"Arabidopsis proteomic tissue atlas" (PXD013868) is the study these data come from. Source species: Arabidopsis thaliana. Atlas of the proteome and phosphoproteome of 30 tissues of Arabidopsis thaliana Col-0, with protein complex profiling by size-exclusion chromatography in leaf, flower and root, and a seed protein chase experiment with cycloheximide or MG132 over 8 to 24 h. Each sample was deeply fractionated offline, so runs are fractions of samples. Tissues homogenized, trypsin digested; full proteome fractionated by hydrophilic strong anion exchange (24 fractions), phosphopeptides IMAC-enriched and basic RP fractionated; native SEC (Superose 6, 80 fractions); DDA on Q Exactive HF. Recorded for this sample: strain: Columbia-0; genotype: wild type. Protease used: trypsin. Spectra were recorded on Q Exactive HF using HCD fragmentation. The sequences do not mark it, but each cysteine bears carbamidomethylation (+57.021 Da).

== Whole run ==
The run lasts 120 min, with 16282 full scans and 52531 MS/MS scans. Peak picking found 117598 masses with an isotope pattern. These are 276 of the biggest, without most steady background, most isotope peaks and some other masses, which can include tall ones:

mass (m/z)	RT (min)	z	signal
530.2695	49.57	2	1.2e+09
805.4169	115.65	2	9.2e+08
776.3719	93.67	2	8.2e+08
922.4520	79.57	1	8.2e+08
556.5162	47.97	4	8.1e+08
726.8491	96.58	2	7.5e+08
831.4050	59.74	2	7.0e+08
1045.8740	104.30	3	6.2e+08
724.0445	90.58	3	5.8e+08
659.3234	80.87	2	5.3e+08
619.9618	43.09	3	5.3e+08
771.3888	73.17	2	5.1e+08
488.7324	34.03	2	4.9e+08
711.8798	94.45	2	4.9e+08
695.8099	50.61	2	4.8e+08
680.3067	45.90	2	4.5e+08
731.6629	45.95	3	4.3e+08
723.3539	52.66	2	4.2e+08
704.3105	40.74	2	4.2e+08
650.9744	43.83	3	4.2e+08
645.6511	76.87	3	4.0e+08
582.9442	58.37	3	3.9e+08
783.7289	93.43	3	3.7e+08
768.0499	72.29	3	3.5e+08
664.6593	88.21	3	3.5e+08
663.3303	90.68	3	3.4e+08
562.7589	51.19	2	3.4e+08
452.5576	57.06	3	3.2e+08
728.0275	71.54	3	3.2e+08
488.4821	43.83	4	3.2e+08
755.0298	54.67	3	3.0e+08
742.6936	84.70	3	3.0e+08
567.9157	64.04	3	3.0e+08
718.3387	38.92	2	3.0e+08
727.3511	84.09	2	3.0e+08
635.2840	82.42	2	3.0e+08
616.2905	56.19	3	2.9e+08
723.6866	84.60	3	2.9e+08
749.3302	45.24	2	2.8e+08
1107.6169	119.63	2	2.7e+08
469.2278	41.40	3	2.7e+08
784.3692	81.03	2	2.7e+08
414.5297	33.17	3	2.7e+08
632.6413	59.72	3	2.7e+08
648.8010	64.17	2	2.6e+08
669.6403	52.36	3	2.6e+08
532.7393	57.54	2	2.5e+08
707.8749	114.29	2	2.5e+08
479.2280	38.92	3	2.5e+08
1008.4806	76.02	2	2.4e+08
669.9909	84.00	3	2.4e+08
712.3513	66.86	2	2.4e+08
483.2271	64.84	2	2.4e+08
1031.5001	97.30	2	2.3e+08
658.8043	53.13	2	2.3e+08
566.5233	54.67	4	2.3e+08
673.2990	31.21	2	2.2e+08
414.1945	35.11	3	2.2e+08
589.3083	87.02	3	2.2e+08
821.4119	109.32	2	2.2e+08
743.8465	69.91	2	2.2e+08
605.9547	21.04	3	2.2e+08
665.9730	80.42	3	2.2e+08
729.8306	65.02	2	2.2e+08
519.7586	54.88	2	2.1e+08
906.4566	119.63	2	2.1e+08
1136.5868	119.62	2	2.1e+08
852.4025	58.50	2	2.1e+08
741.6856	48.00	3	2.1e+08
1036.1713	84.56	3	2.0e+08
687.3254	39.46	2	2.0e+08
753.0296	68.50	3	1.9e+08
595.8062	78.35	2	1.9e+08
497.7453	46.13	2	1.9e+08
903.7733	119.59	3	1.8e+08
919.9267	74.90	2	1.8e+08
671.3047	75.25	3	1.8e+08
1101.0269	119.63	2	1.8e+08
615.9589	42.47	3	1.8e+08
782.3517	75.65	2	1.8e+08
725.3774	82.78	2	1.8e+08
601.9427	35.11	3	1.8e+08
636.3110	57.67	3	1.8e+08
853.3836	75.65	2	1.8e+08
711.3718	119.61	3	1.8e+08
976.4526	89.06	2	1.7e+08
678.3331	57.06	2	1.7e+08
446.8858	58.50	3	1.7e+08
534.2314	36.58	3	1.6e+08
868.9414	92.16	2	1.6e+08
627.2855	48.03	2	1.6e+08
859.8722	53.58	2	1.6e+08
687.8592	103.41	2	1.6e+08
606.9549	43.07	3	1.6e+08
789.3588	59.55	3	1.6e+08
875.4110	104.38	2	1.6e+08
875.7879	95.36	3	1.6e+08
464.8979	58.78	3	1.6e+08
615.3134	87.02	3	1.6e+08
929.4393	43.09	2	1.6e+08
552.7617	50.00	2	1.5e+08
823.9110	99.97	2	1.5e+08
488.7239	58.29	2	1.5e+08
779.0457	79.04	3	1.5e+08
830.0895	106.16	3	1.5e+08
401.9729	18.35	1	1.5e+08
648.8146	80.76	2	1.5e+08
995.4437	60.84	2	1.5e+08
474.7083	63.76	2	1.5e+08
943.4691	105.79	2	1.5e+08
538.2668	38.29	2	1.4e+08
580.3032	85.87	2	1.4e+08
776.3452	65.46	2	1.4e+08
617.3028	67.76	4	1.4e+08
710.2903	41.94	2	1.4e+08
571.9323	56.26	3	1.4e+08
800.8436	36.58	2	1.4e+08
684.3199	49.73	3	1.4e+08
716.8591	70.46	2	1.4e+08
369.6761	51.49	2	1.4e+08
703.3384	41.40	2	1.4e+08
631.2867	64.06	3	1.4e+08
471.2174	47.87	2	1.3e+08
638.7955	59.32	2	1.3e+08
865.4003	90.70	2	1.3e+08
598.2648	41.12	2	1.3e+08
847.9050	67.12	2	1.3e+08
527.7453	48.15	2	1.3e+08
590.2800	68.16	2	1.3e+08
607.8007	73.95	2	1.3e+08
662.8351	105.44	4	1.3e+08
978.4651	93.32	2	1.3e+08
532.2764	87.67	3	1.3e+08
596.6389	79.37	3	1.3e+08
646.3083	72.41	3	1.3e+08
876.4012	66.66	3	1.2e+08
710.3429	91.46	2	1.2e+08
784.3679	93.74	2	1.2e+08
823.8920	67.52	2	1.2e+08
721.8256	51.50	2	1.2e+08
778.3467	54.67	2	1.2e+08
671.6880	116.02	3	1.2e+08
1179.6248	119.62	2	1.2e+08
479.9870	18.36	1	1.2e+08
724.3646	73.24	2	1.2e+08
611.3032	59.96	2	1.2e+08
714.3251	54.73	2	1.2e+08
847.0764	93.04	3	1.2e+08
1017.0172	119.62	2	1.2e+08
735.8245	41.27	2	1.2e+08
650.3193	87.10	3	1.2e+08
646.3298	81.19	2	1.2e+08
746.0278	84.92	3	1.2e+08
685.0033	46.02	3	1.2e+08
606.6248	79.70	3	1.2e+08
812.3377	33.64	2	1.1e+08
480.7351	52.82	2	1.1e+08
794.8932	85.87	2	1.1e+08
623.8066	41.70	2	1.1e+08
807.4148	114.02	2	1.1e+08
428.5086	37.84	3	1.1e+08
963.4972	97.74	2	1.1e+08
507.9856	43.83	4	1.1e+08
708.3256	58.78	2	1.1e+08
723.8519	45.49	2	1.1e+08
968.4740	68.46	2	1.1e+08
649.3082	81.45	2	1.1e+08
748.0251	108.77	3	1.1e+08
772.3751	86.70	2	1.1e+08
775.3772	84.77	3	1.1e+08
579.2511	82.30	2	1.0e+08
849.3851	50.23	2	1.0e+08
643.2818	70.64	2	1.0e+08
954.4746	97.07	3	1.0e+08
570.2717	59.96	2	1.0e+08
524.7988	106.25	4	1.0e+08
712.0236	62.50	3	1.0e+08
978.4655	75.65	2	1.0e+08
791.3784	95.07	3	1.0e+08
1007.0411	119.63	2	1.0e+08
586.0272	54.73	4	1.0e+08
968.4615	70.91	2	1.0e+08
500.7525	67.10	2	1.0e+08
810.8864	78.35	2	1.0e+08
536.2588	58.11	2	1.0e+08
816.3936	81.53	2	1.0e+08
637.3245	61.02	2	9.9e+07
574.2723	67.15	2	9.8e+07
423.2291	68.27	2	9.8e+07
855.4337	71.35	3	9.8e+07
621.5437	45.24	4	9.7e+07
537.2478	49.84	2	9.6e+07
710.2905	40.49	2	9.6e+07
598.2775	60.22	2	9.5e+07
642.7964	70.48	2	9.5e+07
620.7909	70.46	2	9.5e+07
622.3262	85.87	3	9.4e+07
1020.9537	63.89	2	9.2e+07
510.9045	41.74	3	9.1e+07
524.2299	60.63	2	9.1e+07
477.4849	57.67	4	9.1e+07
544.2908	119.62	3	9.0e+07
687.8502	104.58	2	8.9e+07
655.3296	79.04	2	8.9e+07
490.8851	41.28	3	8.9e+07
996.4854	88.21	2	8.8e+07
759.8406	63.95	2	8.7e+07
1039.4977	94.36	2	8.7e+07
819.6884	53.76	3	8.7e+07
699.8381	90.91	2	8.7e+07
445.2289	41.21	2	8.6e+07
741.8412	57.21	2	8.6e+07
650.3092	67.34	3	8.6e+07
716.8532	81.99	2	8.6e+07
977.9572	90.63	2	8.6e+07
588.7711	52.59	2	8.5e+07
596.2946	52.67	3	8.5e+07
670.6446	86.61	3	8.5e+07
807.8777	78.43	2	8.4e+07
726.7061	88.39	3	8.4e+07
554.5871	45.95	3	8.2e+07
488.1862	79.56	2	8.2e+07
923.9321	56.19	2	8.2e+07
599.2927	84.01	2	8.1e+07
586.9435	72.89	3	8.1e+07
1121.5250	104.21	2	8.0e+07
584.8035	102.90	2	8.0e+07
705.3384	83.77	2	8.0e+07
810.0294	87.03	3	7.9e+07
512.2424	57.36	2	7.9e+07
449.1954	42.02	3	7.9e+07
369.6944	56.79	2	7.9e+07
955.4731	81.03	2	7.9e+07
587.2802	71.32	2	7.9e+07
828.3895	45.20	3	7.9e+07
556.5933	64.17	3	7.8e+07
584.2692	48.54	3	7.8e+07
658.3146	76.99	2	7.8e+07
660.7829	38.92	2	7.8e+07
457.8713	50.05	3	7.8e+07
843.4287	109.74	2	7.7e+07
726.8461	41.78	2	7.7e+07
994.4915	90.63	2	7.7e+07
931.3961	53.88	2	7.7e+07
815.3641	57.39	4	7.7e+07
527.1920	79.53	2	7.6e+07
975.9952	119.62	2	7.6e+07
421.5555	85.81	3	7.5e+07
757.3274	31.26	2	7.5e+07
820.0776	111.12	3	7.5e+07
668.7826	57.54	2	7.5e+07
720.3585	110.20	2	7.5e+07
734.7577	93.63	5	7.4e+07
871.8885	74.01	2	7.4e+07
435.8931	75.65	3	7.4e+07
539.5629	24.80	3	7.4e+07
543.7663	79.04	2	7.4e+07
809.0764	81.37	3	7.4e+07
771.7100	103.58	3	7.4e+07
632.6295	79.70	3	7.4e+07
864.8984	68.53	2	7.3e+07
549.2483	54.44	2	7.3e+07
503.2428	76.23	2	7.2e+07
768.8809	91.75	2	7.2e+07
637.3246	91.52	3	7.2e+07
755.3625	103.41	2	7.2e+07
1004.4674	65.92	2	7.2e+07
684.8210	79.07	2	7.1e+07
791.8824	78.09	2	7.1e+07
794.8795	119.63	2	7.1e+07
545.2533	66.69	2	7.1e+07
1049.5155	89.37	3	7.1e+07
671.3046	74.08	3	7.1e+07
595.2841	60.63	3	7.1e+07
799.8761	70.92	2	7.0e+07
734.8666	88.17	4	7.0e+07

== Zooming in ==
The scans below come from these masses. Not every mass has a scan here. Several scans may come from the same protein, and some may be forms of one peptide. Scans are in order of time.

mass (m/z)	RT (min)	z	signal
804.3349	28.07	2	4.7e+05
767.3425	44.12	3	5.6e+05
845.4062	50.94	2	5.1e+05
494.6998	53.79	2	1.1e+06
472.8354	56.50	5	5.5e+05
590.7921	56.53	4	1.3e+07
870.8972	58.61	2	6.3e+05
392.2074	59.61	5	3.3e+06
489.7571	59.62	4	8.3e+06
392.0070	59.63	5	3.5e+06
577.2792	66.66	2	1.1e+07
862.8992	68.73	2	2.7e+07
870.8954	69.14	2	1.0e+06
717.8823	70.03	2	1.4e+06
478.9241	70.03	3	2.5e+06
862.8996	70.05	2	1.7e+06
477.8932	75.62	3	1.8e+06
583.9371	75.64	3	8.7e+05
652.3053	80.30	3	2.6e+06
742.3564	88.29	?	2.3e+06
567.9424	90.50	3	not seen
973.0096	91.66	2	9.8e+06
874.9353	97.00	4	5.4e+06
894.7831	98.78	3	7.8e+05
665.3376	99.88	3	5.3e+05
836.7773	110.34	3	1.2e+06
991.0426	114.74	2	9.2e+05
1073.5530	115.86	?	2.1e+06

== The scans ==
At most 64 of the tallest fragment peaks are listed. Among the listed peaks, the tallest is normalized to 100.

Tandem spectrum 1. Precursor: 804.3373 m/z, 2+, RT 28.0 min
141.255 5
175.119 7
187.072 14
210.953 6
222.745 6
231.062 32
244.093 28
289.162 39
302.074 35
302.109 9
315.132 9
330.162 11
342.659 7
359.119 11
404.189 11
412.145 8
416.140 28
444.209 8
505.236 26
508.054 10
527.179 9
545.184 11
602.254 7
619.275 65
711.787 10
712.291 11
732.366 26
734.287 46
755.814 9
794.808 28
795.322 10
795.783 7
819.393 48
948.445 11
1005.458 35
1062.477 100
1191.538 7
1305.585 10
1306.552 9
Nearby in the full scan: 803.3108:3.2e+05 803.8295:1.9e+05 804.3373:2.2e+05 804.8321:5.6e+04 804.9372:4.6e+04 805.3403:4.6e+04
Possible sequences:
* DDAGGEGGESINTDNR as its M+1 isotope | very strong, 99%
Protein: WPP domain-interacting protein 1 (WIP1, Q8GXA4)
Explained peaks: 175.119 -> y1 | 187.072 -> int DA | 231.062 -> b2 | 244.093 -> int DAG | 289.162 -> y2 | 315.132 -> int AGGE | 359.119 -> b4 | 404.189 -> y3 | 416.140 -> b5 | 444.209 -> int ESIN | 505.236 -> y4 | 527.179 -> b6-H2O | 545.184 -> b6 | 602.254 -> y5-NH3 | 619.275 -> y5 | 732.366 -> y6 | 795.322 -> precursor-NH3++ | 819.393 -> y7 | 948.445 -> y8 | 1005.458 -> y9 | 1062.477 -> y10 | 1191.538 -> y11

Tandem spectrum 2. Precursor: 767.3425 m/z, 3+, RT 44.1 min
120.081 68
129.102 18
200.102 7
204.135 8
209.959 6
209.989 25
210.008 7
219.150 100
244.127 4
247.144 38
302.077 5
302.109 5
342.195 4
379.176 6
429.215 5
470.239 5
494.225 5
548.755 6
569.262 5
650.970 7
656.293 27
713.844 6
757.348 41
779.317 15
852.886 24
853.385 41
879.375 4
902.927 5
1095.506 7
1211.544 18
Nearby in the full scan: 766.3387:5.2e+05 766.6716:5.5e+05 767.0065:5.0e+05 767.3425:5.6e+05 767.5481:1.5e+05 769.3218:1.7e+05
Possible sequences: unassigned

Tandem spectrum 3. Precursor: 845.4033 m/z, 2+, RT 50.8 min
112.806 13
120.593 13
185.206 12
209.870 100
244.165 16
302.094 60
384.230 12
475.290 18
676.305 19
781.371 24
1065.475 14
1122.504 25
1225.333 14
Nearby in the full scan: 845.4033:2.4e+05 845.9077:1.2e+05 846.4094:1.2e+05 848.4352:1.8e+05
Possible sequences:
* GAPLTQGCCNGVTNLK | strong, 90%
Protein: Non-specific lipid-transfer protein 2 (LTP2, Q9S7I3)
Explained peaks: 475.290 -> y4 | 676.305 -> y12++ | 781.371 -> y14++ | 1065.475 -> y9 | 1122.504 -> y10

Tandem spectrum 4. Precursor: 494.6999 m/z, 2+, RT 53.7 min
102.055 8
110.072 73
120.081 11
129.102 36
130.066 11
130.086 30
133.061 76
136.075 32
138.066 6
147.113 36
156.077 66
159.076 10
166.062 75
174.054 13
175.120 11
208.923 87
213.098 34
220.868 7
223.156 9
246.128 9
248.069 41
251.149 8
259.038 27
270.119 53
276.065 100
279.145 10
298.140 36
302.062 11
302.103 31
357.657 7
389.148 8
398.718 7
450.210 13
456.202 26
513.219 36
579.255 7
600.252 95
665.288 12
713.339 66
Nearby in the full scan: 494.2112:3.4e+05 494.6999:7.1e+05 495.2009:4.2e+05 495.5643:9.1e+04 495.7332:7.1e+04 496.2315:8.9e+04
Possible sequences:
* DCLSGWGGH | very strong, 99%
Protein: Proteasome subunit beta type-3-A (PBC1, Q9XI05) (or a close relative)
Explained peaks: 110.072 -> Imm-H | 138.066 -> y1-H2O | 156.077 -> y1 | 213.098 -> y2 | 248.069 -> a2 | 270.119 -> y3 | 276.065 -> b2 | 389.148 -> b3 | 456.202 -> y4 | 513.219 -> y5 | 600.252 -> y6 | 713.339 -> y7

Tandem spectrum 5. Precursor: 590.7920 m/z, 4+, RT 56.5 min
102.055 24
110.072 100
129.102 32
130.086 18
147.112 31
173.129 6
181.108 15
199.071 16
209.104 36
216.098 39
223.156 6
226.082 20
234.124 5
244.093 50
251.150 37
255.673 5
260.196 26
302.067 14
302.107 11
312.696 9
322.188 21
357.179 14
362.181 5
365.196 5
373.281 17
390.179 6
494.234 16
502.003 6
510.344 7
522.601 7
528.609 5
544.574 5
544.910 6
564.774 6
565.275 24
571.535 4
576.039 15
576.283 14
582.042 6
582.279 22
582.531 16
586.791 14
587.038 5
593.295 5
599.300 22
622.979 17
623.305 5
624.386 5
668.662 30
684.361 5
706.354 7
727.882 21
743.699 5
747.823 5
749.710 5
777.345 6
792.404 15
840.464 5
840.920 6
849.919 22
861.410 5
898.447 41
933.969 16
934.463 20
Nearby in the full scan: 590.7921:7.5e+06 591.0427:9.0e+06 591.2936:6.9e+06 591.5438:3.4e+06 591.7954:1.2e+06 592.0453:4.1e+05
Possible sequences:
* NELHAPDESERLESENHLLK | very strong, 99%
Protein: Uncharacterized protein (AN1_LOCUS10104, A0A654EZE2)
Explained peaks: 102.055 -> Imm-E | 110.072 -> Imm-H | 129.102 -> y1-H2O | 130.086 -> y1-NH3 | 147.112 -> y1 | 181.108 -> int HA-CO | 209.104 -> int HA | 216.098 -> a2 | 223.156 -> int LH-CO | 226.082 -> b2-H2O | 244.093 -> b2 | 251.150 -> int LH | 255.673 -> y4++ | 260.196 -> y2 | 312.696 -> y5++ | 322.188 -> int LHA | 357.179 -> b3 | 365.196 -> int NHL | 373.281 -> y3 | 494.234 -> b4 | 510.344 -> y4 | 528.609 -> y13+++ | 565.275 -> b5 | 599.300 -> y15+++ | 622.979 -> y16+++ | 624.386 -> y5 | 668.662 -> y17+++ | 684.361 -> y11++ | 706.354 -> y18+++ | 727.882 -> y12++ | 777.345 -> b7 | 792.404 -> y13++ | 840.464 -> y7 | 840.920 -> y14-H2O++ | 849.919 -> y14++ | 898.447 -> y15++ | 933.969 -> y16++ | 934.463 -> y16++ isotope

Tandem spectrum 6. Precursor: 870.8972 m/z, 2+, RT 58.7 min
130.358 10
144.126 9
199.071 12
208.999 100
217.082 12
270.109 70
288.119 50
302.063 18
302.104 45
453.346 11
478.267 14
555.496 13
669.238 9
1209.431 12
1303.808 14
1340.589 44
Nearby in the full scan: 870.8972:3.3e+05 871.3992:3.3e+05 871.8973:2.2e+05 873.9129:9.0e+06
Possible sequences:
* DTAISEDDSETVAM[Oxidation]IK | strong, 90%
Protein: NifU-like protein 4, mitochondrial (NIFU4, Q9LIG6)
Explained peaks: 199.071 -> b2-H2O | 217.082 -> b2 | 270.109 -> b3-H2O | 288.119 -> b3 | 478.267 -> y4 | 1340.589 -> y12

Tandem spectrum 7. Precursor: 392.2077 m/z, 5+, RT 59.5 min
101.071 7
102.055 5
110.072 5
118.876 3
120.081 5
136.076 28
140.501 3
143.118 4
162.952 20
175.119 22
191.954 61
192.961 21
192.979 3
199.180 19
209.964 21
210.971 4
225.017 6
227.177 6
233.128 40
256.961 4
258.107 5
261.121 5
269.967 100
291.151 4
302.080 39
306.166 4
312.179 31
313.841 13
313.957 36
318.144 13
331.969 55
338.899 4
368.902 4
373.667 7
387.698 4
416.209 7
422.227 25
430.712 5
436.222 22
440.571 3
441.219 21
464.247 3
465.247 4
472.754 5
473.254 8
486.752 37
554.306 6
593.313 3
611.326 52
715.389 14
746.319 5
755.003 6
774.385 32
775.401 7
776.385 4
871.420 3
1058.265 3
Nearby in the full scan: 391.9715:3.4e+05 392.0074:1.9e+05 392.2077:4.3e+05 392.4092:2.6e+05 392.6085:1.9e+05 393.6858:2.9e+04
Possible sequences:
* LLDHVHQEIPYGLEHR as its M+1 isotope | very strong, 99%
Protein: GTP-binding protein ERG (ERG, O82653)
Explained peaks: 101.071 -> Imm-Q | 102.055 -> Imm-E | 110.072 -> Imm-H | 136.076 -> Imm-Y | 175.119 -> y1 | 199.180 -> a2 | 227.177 -> b2 | 291.151 -> y7+++ | 306.166 -> y5++ | 312.179 -> y2 | 318.144 -> int PYG | 387.698 -> y6++ | 422.227 -> b7++ | 436.222 -> y7++ | 441.219 -> y3 | 465.247 -> int LDHV | 486.752 -> b8++ | 554.306 -> y4 | 593.313 -> y5-H2O | 611.326 -> y5 | 715.389 -> b6 | 774.385 -> y6

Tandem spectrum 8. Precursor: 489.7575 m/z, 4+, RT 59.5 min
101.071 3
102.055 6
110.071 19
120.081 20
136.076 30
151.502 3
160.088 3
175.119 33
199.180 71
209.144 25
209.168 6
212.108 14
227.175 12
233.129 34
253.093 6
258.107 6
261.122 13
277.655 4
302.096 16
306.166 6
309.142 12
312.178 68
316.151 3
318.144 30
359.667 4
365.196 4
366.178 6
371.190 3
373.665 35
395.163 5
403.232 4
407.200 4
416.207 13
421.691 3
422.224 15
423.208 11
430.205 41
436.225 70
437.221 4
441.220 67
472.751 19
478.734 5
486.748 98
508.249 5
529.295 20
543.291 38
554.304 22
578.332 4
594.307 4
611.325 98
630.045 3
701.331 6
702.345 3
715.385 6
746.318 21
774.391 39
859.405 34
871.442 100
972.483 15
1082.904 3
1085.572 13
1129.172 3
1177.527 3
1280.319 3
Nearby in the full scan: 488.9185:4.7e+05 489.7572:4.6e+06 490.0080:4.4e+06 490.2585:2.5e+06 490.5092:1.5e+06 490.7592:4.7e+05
Possible sequences:
* LLDHVHQEIPYGLEHR | very strong, 99%
Protein: GTP-binding protein ERG (ERG, O82653)
Explained peaks: 101.071 -> Imm-Q | 102.055 -> Imm-E | 110.071 -> Imm-H | 136.076 -> Imm-Y | 175.119 -> y1 | 199.180 -> a2 | 209.168 -> b2-H2O | 212.108 -> y3-H2O++ | 227.175 -> b2 | 233.129 -> int PY-CO | 253.093 -> int DH | 258.107 -> int QE | 261.122 -> int PY | 277.655 -> y4++ | 306.166 -> y5++ | 312.178 -> y2 | 318.144 -> int PYG | 366.178 -> int LDH | 371.190 -> int QEI | 422.224 -> b7++ | 423.208 -> y3-H2O | 436.225 -> y7++ | 441.220 -> y3 | 486.748 -> b8++ | 508.249 -> int HQEI | 543.291 -> b9++ | 554.304 -> y4 | 578.332 -> b5 | 611.325 -> y5 | 715.385 -> b6 | 774.391 -> y6 | 871.442 -> y7 | 972.483 -> b8 | 1085.572 -> b9

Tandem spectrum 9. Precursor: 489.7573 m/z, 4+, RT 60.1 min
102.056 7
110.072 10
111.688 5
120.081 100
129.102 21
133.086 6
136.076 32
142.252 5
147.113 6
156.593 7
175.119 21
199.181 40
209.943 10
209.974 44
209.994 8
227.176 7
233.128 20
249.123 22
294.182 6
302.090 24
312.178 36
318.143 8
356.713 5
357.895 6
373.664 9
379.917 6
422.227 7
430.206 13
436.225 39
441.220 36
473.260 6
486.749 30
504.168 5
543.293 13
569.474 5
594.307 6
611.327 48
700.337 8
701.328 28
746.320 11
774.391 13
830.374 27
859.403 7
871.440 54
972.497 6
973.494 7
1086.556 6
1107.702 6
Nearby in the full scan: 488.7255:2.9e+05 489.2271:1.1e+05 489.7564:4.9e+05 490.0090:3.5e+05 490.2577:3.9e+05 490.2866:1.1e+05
The same precursor as scan 8. Shared peaks include that scan's b9++, y1, y2, y3, y5, y6, y7 and y7++.
Possible sequences:
* LLDHVHQEIPYGLEHR | very strong, 99%
Protein: GTP-binding protein ERG (ERG, O82653)
Explained peaks: 102.056 -> Imm-E | 110.072 -> Imm-H | 136.076 -> Imm-Y | 156.593 -> y2++ | 175.119 -> y1 | 199.181 -> a2 | 227.176 -> b2 | 312.178 -> y2 | 318.143 -> int PYG | 422.227 -> b7++ | 436.225 -> y7++ | 441.220 -> y3 | 486.749 -> b8++ | 543.293 -> b9++ | 611.327 -> y5 | 774.391 -> y6 | 871.440 -> y7 | 972.497 -> b8 | 973.494 -> b8 isotope

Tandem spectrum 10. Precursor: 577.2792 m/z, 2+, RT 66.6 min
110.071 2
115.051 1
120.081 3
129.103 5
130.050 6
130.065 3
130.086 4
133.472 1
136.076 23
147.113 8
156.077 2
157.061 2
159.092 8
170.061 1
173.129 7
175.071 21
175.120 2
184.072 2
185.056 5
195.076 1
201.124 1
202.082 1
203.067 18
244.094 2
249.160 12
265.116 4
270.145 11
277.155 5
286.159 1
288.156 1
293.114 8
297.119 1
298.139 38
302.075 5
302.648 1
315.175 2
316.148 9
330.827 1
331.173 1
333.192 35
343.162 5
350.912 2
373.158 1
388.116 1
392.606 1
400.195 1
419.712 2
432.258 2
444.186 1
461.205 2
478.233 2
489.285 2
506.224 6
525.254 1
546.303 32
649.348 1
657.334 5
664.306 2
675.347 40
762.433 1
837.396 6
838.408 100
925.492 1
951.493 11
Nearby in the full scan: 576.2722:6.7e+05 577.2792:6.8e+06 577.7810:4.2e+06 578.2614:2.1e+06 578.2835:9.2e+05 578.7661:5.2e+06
Possible sequences:
* DSIYEGGVWK | very strong, 99%
Protein: Ubiquitin-conjugating enzyme E2 5 (UBC5, P42749)
Explained peaks: 115.051 -> int GG | 129.103 -> y1-H2O | 130.086 -> y1-NH3 | 136.076 -> Imm-Y | 147.113 -> y1 | 159.092 -> Imm-W | 173.129 -> int SI-CO | 175.071 -> a2 | 185.056 -> b2-H2O | 201.124 -> int SI | 203.067 -> b2 | 244.094 -> int EGG | 249.160 -> int IY-CO | 265.116 -> int YE-CO | 277.155 -> int IY | 288.156 -> a3 | 293.114 -> int YE | 298.139 -> b3-H2O | 316.148 -> b3 | 333.192 -> y2 | 343.162 -> int EGGV | 400.195 -> int GGVW | 419.712 -> y7++ | 432.258 -> y3 | 461.205 -> b4-H2O | 489.285 -> y4 | 546.303 -> y5 | 657.334 -> y6-H2O | 675.347 -> y6 | 838.408 -> y7 | 951.493 -> y8

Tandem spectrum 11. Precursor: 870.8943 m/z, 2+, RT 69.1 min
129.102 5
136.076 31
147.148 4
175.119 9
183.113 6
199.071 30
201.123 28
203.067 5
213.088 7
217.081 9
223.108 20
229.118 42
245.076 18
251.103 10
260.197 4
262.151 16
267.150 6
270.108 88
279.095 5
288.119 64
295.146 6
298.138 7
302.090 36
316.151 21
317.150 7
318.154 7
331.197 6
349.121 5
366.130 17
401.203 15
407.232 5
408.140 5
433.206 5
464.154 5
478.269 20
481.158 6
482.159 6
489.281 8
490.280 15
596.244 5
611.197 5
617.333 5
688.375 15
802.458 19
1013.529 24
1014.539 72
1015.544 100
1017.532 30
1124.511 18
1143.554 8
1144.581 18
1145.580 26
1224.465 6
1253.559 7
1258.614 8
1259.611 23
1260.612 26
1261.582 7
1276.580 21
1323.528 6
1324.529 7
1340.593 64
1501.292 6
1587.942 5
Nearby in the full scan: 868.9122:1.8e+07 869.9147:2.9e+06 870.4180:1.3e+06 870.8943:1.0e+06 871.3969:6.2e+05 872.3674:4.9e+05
Same precursor as scan 6, but 10 min later. The peaks in common include scan 6's b2, b3, y4 and y12.
Possible sequences:
* DTAISEDDSETVAM[Oxidation]IK | very strong, 99%
Protein: NifU-like protein 4, mitochondrial (NIFU4, Q9LIG6)
Explained peaks: 129.102 -> y1-H2O | 199.071 -> b2-H2O | 217.081 -> b2 | 260.197 -> y2 | 270.108 -> b3-H2O | 288.119 -> b3 | 401.203 -> b4 | 407.232 -> y3 | 478.269 -> y4 | 1124.511 -> y10 | 1253.559 -> y11 | 1340.593 -> y12

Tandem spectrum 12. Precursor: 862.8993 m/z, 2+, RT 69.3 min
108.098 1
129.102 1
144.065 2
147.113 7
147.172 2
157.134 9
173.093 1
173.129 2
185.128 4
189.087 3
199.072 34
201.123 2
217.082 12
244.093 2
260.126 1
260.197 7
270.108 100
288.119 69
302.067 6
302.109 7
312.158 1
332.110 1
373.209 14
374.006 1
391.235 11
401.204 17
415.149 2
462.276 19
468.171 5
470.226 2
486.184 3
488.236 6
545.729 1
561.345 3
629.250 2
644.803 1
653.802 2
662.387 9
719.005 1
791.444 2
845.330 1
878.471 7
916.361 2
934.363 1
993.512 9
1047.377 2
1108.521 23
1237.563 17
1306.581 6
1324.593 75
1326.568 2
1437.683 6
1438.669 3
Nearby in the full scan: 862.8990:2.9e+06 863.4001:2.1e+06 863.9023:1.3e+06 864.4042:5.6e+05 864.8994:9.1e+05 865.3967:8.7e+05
Compared with scan 11, the neutral mass is about 15.99 Da lighter. Shared peaks include that scan's b2, b3, b4 and y2. Shifted by that mass: that scan's y3 to 391.235, y4 to 462.276, y10 to 1108.521, y11 to 1237.563, y12 to 1324.593.
Possible sequences:
* DTAISEDDSETVAMIK | very strong, 99%
Protein: NifU-like protein 4, mitochondrial (NIFU4, Q9LIG6)
Explained peaks: 129.102 -> y1-H2O | 147.113 -> y1 | 157.134 -> int AI-CO | 173.093 -> int TA | 173.129 -> int IS-CO | 185.128 -> int AI | 189.087 -> a2 | 199.072 -> b2-H2O | 201.123 -> int IS | 217.082 -> b2 | 260.126 -> a3 | 260.197 -> y2 | 270.108 -> b3-H2O | 288.119 -> b3 | 332.110 -> int SED | 373.209 -> a4 | 391.235 -> y3 | 401.204 -> b4 | 462.276 -> y4 | 470.226 -> b5-H2O | 488.236 -> b5 | 561.345 -> y5 | 653.802 -> y12-H2O++ | 662.387 -> y6 | 791.444 -> y7 | 878.471 -> y8 | 916.361 -> b9-H2O | 934.363 -> b9 | 1108.521 -> y10 | 1237.563 -> y11 | 1306.581 -> y12-H2O | 1324.593 -> y12 | 1437.683 -> y13

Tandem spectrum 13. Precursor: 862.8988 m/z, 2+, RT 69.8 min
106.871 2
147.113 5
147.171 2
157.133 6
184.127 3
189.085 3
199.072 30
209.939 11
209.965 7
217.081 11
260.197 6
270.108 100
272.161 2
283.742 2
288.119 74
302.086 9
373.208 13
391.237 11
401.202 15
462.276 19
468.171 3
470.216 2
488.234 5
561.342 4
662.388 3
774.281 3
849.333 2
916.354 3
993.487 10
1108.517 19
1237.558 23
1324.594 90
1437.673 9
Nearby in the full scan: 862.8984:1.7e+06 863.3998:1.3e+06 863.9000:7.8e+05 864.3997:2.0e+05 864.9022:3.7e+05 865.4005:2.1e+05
Same precursor as scan 12. Recurring here: scan 12's y3, y4, y5, y6, y10, y11, y12 and y13.
Possible sequences:
* DTAISEDDSETVAMIK | very strong, 99%
Protein: NifU-like protein 4, mitochondrial (NIFU4, Q9LIG6)
Explained peaks: 147.113 -> y1 | 189.085 -> a2 | 199.072 -> b2-H2O | 217.081 -> b2 | 260.197 -> y2 | 270.108 -> b3-H2O | 272.161 -> int AIS | 288.119 -> b3 | 373.208 -> a4 | 391.237 -> y3 | 401.202 -> b4 | 462.276 -> y4 | 488.234 -> b5 | 561.342 -> y5 | 662.388 -> y6 | 916.354 -> b9-H2O | 993.487 -> y9 | 1108.517 -> y10 | 1237.558 -> y11 | 1324.594 -> y12 | 1437.673 -> y13

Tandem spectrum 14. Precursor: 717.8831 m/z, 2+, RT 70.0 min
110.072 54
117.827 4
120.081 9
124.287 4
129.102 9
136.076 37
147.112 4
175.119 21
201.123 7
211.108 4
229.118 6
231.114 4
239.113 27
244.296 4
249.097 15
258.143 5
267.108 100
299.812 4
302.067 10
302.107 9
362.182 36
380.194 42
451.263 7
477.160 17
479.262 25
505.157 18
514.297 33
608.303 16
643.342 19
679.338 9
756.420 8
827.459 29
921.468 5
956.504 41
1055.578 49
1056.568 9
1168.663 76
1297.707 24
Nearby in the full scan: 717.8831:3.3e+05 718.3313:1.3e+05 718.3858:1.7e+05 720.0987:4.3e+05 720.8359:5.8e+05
Possible sequences:
* HELVEAIEPLER | very strong, 99%
Protein: Probable plastid-lipid-associated protein 5, chloroplastic (PAP5, Q6DBN2)
Explained peaks: 110.072 -> Imm-H | 175.119 -> y1 | 201.123 -> int VE-CO | 211.108 -> int VE-H2O | 229.118 -> int VE | 239.113 -> a2 | 249.097 -> b2-H2O | 267.108 -> b2 | 362.182 -> b3-H2O | 380.194 -> b3 | 451.263 -> a4 | 479.262 -> b4 | 514.297 -> y4 | 608.303 -> b5 | 643.342 -> y5 | 679.338 -> b6 | 756.420 -> y6 | 827.459 -> y7 | 921.468 -> b8 | 956.504 -> y8 | 1055.578 -> y9 | 1168.663 -> y10 | 1297.707 -> y11

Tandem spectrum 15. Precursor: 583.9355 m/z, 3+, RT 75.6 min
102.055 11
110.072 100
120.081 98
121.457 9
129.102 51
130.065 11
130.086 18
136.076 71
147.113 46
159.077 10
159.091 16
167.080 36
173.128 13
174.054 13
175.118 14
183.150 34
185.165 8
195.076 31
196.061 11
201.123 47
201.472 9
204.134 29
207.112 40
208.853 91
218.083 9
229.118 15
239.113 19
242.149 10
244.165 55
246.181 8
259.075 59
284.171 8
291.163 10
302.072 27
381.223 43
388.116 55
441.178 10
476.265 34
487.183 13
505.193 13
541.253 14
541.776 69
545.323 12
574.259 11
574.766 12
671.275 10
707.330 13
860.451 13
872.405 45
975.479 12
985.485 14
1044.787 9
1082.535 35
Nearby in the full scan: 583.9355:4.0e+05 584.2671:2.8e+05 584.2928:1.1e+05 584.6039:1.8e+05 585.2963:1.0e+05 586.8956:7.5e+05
Possible sequences:
* EM[Oxidation]EVYPIW[Dioxidation]LCPHK | strong, 90%
Protein: Delta(24)-sterol reductase (DIM, Q39085)
Explained peaks: 102.055 -> a1 | 110.072 -> Imm-H | 129.102 -> y1-H2O | 130.086 -> y1-NH3 | 136.076 -> Imm-Y | 147.113 -> y1 | 159.091 -> Imm-W | 201.123 -> int EV-CO | 229.118 -> int EV | 259.075 -> b2-H2O | 284.171 -> y2 | 381.223 -> y3 | 388.116 -> b3-H2O | 487.183 -> b4-H2O | 505.193 -> b4 | 541.253 -> y4 | 541.776 -> y8++ | 872.405 -> y6 | 985.485 -> y7 | 1082.535 -> y8

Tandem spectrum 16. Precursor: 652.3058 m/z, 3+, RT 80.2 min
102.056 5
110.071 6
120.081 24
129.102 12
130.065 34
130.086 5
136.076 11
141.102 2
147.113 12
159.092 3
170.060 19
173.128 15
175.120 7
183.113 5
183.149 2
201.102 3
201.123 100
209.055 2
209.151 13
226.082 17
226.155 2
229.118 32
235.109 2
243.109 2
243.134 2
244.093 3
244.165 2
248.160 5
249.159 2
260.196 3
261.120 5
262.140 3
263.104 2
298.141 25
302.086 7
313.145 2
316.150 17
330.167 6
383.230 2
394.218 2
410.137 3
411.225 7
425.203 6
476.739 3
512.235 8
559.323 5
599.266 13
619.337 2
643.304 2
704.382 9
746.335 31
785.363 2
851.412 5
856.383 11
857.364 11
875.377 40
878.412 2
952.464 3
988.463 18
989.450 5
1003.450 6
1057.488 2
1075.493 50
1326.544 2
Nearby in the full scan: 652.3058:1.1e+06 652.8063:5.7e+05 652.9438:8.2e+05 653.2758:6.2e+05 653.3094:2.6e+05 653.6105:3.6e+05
Possible sequences:
* KPWEEDAFTM[Oxidation]SEEVLK | strong, 90%
Protein: GTP-binding protein ERG (ERG, O82653)
Explained peaks: 102.056 -> Imm-E | 120.081 -> Imm-F | 129.102 -> y1-H2O | 130.086 -> y1-NH3 | 147.113 -> y1 | 159.092 -> Imm-W | 226.155 -> b2 | 260.196 -> y2 | 262.140 -> b4-H2O++ | 476.739 -> y8++ | 643.304 -> y11++ | 704.382 -> y6 | 851.412 -> y7 | 856.383 -> b7 | 952.464 -> y8 | 1003.450 -> b8

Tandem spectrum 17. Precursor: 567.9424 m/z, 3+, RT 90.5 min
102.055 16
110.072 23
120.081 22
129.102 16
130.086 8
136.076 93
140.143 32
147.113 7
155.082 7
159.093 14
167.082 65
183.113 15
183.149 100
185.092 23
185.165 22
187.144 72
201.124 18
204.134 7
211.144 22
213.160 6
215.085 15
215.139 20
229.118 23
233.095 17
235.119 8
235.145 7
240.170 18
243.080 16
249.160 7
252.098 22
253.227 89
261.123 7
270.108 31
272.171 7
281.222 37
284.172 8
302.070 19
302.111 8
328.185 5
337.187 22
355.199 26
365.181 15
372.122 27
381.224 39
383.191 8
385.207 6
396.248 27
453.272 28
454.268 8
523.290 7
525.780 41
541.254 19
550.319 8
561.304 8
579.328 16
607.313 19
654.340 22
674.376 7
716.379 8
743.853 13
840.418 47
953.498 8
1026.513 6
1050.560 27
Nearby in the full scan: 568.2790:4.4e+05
Relative to scan 15, this peptide measures about 47.98 Da lighter. The peaks in common include scan 15's y1, y2, y3 and y4.
Possible sequences:
* EMEVYPIWLCPHK | very strong, 99%
Protein: Delta(24)-sterol reductase (DIM, Q39085)
Explained peaks: 102.055 -> a1 | 110.072 -> Imm-H | 129.102 -> y1-H2O | 130.086 -> y1-NH3 | 136.076 -> Imm-Y | 147.113 -> y1 | 159.093 -> Imm-W | 233.095 -> a2 | 243.080 -> b2-H2O | 284.172 -> y2 | 372.122 -> b3-H2O | 381.224 -> y3 | 525.780 -> y8++ | 541.254 -> y4 | 607.313 -> y9++ | 654.340 -> y5 | 840.418 -> y6 | 953.498 -> y7 | 1050.560 -> y8

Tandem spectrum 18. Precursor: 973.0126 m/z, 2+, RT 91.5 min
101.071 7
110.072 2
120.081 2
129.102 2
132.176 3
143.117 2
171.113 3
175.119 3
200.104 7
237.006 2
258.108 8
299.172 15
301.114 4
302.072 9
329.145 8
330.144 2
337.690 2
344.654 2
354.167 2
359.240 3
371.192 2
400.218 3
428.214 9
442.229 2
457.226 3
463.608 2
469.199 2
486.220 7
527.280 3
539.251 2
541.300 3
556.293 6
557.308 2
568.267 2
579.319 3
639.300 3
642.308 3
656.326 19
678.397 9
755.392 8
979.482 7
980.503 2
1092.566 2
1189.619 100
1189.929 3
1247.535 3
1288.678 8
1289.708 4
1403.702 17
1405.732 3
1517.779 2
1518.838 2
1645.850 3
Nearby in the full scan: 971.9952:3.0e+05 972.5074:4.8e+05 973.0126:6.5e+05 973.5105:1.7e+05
Possible sequences:
* VAQELDVPLGEDVGYAIR as its M+1 isotope | very strong, 99%
Protein: Probable pre-mRNA-splicing factor ATP-dependent RNA helicase DEAH4 (At1g27900, Q93Y16)
Explained peaks: 101.071 -> Imm-Q | 143.117 -> a2 | 171.113 -> b2 | 175.119 -> y1 | 200.104 -> int AQ | 258.108 -> int QE | 299.172 -> b3 | 329.145 -> int AQE | 359.240 -> y3 | 371.192 -> int QEL | 400.218 -> a4 | 428.214 -> b4 | 442.229 -> int AQEL | 457.226 -> int ELDV | 486.220 -> int QELD | 541.300 -> b5 | 579.319 -> y5 | 639.300 -> b6-NH3 | 656.326 -> b6 | 678.397 -> y6 | 755.392 -> b7 | 979.482 -> y9 | 1092.566 -> y10 | 1189.619 -> y11 | 1288.678 -> y12 | 1403.702 -> y13 | 1645.850 -> y15

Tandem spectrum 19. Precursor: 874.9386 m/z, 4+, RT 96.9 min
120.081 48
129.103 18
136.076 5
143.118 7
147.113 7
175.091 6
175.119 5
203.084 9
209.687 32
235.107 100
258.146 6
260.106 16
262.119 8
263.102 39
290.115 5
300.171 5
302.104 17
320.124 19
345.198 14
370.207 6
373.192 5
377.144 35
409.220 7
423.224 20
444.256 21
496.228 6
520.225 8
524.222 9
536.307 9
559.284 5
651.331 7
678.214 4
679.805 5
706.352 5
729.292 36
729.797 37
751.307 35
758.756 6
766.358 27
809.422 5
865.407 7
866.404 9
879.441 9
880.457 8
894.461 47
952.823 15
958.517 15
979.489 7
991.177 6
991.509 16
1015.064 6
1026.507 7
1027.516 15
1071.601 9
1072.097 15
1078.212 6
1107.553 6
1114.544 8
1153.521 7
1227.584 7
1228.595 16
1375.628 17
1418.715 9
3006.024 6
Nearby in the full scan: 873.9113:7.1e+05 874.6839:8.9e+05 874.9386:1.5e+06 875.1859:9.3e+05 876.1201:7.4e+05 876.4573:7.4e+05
Possible sequences:
* DFGGFDGEDDQAVLLKPGSKPLTQIVQDDSFR as its M+2 isotope | very strong, 98%
Protein: Trafficking protein particle complex II-specific subunit 130 homolog (TRS130, F4K0C4)
Explained peaks: 120.081 -> Imm-F | 175.119 -> y1 | 235.107 -> a2 | 262.119 -> int FGG | 263.102 -> b2 | 320.124 -> b3 | 370.207 -> int KPGS | 377.144 -> b4 | 409.220 -> y3 | 524.222 -> b5 | 866.404 -> y7 | 894.461 -> y16++ | 952.823 -> b27+++ | 958.517 -> y17++ | 979.489 -> y8 | 991.177 -> b28+++ | 991.509 -> b28+++ isotope | 1015.064 -> y18++ | 1071.601 -> y19++ | 1072.097 -> y19++ isotope | 1078.212 -> y30+++ | 1107.553 -> y9 | 1418.715 -> y12

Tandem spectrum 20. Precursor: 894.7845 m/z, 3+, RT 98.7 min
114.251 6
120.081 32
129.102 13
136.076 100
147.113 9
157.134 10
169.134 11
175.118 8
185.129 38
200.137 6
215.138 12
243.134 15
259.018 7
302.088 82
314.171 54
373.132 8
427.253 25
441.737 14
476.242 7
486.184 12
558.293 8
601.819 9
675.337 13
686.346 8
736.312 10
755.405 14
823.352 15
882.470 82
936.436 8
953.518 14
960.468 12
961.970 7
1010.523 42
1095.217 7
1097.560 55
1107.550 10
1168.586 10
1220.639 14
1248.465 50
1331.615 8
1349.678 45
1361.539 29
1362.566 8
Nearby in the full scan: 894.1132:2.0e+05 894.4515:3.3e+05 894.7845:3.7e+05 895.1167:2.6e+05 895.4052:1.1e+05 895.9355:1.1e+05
Possible sequences:
* FGTLSSHYTLLEYASGAPVQFTYK as its M+2 isotope | strong, 90%
Protein: G-type lectin S-receptor-like serine/threonine-protein kinase At1g34300 (At1g34300, Q9XID3)
Explained peaks: 120.081 -> Imm-F | 129.102 -> y1-H2O | 136.076 -> Imm-Y | 147.113 -> y1 | 215.138 -> int TL | 243.134 -> int LE | 441.737 -> y7++ | 558.293 -> y4 | 601.819 -> b11-H2O++ | 675.337 -> b12++ | 686.346 -> y5 | 882.470 -> y7 | 953.518 -> y8 | 1010.523 -> y9 | 1097.560 -> y10 | 1107.550 -> b10 | 1168.586 -> y11 | 1220.639 -> b11 | 1349.678 -> b12

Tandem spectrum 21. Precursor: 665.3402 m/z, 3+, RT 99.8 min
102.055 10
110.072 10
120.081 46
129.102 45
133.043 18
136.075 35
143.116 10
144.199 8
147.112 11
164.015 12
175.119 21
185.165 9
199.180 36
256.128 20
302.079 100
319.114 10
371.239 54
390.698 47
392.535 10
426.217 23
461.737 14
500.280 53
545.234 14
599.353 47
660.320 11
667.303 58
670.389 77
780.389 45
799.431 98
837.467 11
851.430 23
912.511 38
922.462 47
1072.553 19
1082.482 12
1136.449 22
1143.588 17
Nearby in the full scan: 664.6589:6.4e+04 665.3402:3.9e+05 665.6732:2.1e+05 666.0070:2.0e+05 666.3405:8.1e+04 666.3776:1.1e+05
Possible sequences:
* HTAEEVLAACLEAVEPVR | very strong, 99%
Protein: D-alanine-D-alanine ligase family (At3g08840, A0A1I9LPE3)
Explained peaks: 102.055 -> Imm-E | 110.072 -> Imm-H | 133.043 -> Imm-C(cam) | 175.119 -> y1 | 371.239 -> y3 | 390.698 -> b7++ | 426.217 -> b8++ | 461.737 -> b9++ | 500.280 -> y4 | 599.353 -> y5 | 667.303 -> b6 | 670.389 -> y6 | 780.389 -> b7 | 799.431 -> y7 | 851.430 -> b8 | 912.511 -> y8 | 922.462 -> b9 | 1072.553 -> y9 | 1082.482 -> b10 | 1143.588 -> y10

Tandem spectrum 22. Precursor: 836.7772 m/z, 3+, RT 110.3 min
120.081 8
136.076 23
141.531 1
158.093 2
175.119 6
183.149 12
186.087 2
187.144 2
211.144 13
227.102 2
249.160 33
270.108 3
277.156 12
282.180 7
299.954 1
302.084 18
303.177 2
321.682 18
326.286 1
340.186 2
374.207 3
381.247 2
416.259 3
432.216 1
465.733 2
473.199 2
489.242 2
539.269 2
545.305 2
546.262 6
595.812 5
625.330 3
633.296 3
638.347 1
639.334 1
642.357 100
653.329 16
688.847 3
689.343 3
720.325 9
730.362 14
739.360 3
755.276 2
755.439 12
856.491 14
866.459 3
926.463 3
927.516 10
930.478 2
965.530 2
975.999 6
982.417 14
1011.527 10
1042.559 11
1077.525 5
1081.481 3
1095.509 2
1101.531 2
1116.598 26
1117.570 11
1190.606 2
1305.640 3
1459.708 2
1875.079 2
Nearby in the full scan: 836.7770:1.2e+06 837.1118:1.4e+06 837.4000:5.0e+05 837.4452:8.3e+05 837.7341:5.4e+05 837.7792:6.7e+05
Possible sequences:
* LYPLAVYRDDFLDATIPEIQR | very strong, 99%
Protein: Probable pre-mRNA-splicing factor ATP-dependent RNA helicase DEAH4 (At1g27900, Q93Y16)
Explained peaks: 120.081 -> Imm-F | 136.076 -> Imm-Y | 158.093 -> y1-NH3 | 175.119 -> y1 | 183.149 -> int PL-CO | 211.144 -> int PL | 227.102 -> int PE | 249.160 -> a2 | 277.156 -> b2 | 282.180 -> int PLA | 303.177 -> y2 | 321.682 -> y5++ | 340.186 -> int IPE | 374.207 -> b3 | 381.247 -> int PLAV | 416.259 -> y3 | 545.305 -> y4 | 625.330 -> y5-NH3 | 642.357 -> y5 | 755.439 -> y6 | 856.491 -> y7 | 926.463 -> y15++ | 927.516 -> y8 | 975.999 -> y16++ | 1011.527 -> y17++ | 1042.559 -> y9 | 1116.598 -> y19++

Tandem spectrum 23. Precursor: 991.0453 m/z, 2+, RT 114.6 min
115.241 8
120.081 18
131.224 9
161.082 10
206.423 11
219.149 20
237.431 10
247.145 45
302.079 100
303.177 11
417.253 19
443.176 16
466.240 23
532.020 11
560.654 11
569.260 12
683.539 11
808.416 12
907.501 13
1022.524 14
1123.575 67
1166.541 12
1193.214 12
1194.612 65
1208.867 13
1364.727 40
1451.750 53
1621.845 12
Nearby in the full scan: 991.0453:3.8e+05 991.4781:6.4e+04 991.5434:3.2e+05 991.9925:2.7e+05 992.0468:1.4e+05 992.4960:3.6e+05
Possible sequences:
* VFIGLSGLATDVQTLYQR | very strong, 99%
Protein: Proteasome subunit beta type-3-A (PBC1, Q9XI05)
Explained peaks: 120.081 -> Imm-F | 219.149 -> a2 | 247.145 -> b2 | 303.177 -> y2 | 417.253 -> b4 | 466.240 -> y3 | 907.501 -> y7 | 1022.524 -> y8 | 1123.575 -> y9 | 1194.612 -> y10 | 1364.727 -> y12 | 1451.750 -> y13 | 1621.845 -> y15

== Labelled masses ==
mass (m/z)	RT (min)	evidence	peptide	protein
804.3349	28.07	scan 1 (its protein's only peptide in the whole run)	DDAGGEGGESINTDNR as its M+1 isotope	WIP1 (rests on one peptide)
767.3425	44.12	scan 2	unknown	-
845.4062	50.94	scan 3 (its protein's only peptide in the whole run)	GAPLTQGCCNGVTNLK	LTP2 (rests on one peptide)
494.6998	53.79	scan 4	DCLSGWGGH	PBC1 (or a close relative)
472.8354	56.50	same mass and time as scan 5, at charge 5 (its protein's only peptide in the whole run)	NELHAPDESERLESENHLLK	Uncharacterized protein (A0A654EZE2) (rests on one peptide)
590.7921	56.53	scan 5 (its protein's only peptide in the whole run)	NELHAPDESERLESENHLLK	Uncharacterized protein (A0A654EZE2) (rests on one peptide)
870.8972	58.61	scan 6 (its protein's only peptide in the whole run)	DTAISEDDSETVAM[Oxidation]IK	NIFU4 (rests on one peptide)
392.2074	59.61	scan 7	LLDHVHQEIPYGLEHR as its M+1 isotope	ERG
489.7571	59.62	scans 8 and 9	LLDHVHQEIPYGLEHR	ERG
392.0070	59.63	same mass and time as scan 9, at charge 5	LLDHVHQEIPYGLEHR	ERG
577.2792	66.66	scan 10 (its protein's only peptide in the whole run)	DSIYEGGVWK	UBC5 (rests on one peptide)
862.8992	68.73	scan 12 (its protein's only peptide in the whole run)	DTAISEDDSETVAMIK	NIFU4 (rests on one peptide)
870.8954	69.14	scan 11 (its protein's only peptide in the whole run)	DTAISEDDSETVAM[Oxidation]IK	NIFU4 (rests on one peptide)
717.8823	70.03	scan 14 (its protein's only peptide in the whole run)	HELVEAIEPLER	PAP5 (rests on one peptide)
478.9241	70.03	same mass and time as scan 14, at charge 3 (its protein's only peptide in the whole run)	HELVEAIEPLER	PAP5 (rests on one peptide)
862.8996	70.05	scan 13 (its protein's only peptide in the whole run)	DTAISEDDSETVAMIK	NIFU4 (rests on one peptide)
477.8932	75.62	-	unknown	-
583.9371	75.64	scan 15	EM[Oxidation]EVYPIW[Dioxidation]LCPHK	DIM
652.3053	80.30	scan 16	KPWEEDAFTM[Oxidation]SEEVLK	ERG
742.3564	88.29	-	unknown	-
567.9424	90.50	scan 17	EMEVYPIWLCPHK	DIM
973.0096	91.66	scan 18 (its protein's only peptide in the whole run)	VAQELDVPLGEDVGYAIR as its M+1 isotope	At1g27900 (rests on one peptide)
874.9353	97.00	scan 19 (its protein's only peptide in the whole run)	DFGGFDGEDDQAVLLKPGSKPLTQIVQDDSFR as its M+2 isotope	TRS130 (rests on one peptide)
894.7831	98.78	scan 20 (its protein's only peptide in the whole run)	FGTLSSHYTLLEYASGAPVQFTYK as its M+2 isotope	At1g34300 (rests on one peptide)
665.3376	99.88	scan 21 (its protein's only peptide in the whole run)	HTAEEVLAACLEAVEPVR	D-alanine-D-alanine ligase family (A0A1I9LPE3) (rests on one peptide)
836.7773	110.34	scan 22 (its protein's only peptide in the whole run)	LYPLAVYRDDFLDATIPEIQR	At1g27900 (rests on one peptide)
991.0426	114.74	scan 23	VFIGLSGLATDVQTLYQR	PBC1
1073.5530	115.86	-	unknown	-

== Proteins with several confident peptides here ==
- Scans 4 and 23: 2 peptides of Proteasome subunit beta type-3-A (PBC1, Q9XI05). These scans cover residues 49-66 and 177-185 of its 204 residues. 1 of the peptides could also come from a close relative.
- Scans 7, 8, 9 and 16: 2 peptides of GTP-binding protein ERG (ERG, O82653). These scans cover residues 331-346 and 357-372 of its 437 residues.
- Scans 18 and 22: 2 peptides of Probable pre-mRNA-splicing factor ATP-dependent RNA helicase DEAH4 (At1g27900, Q93Y16). These scans cover residues 69-86 and 343-363 of its 700 residues.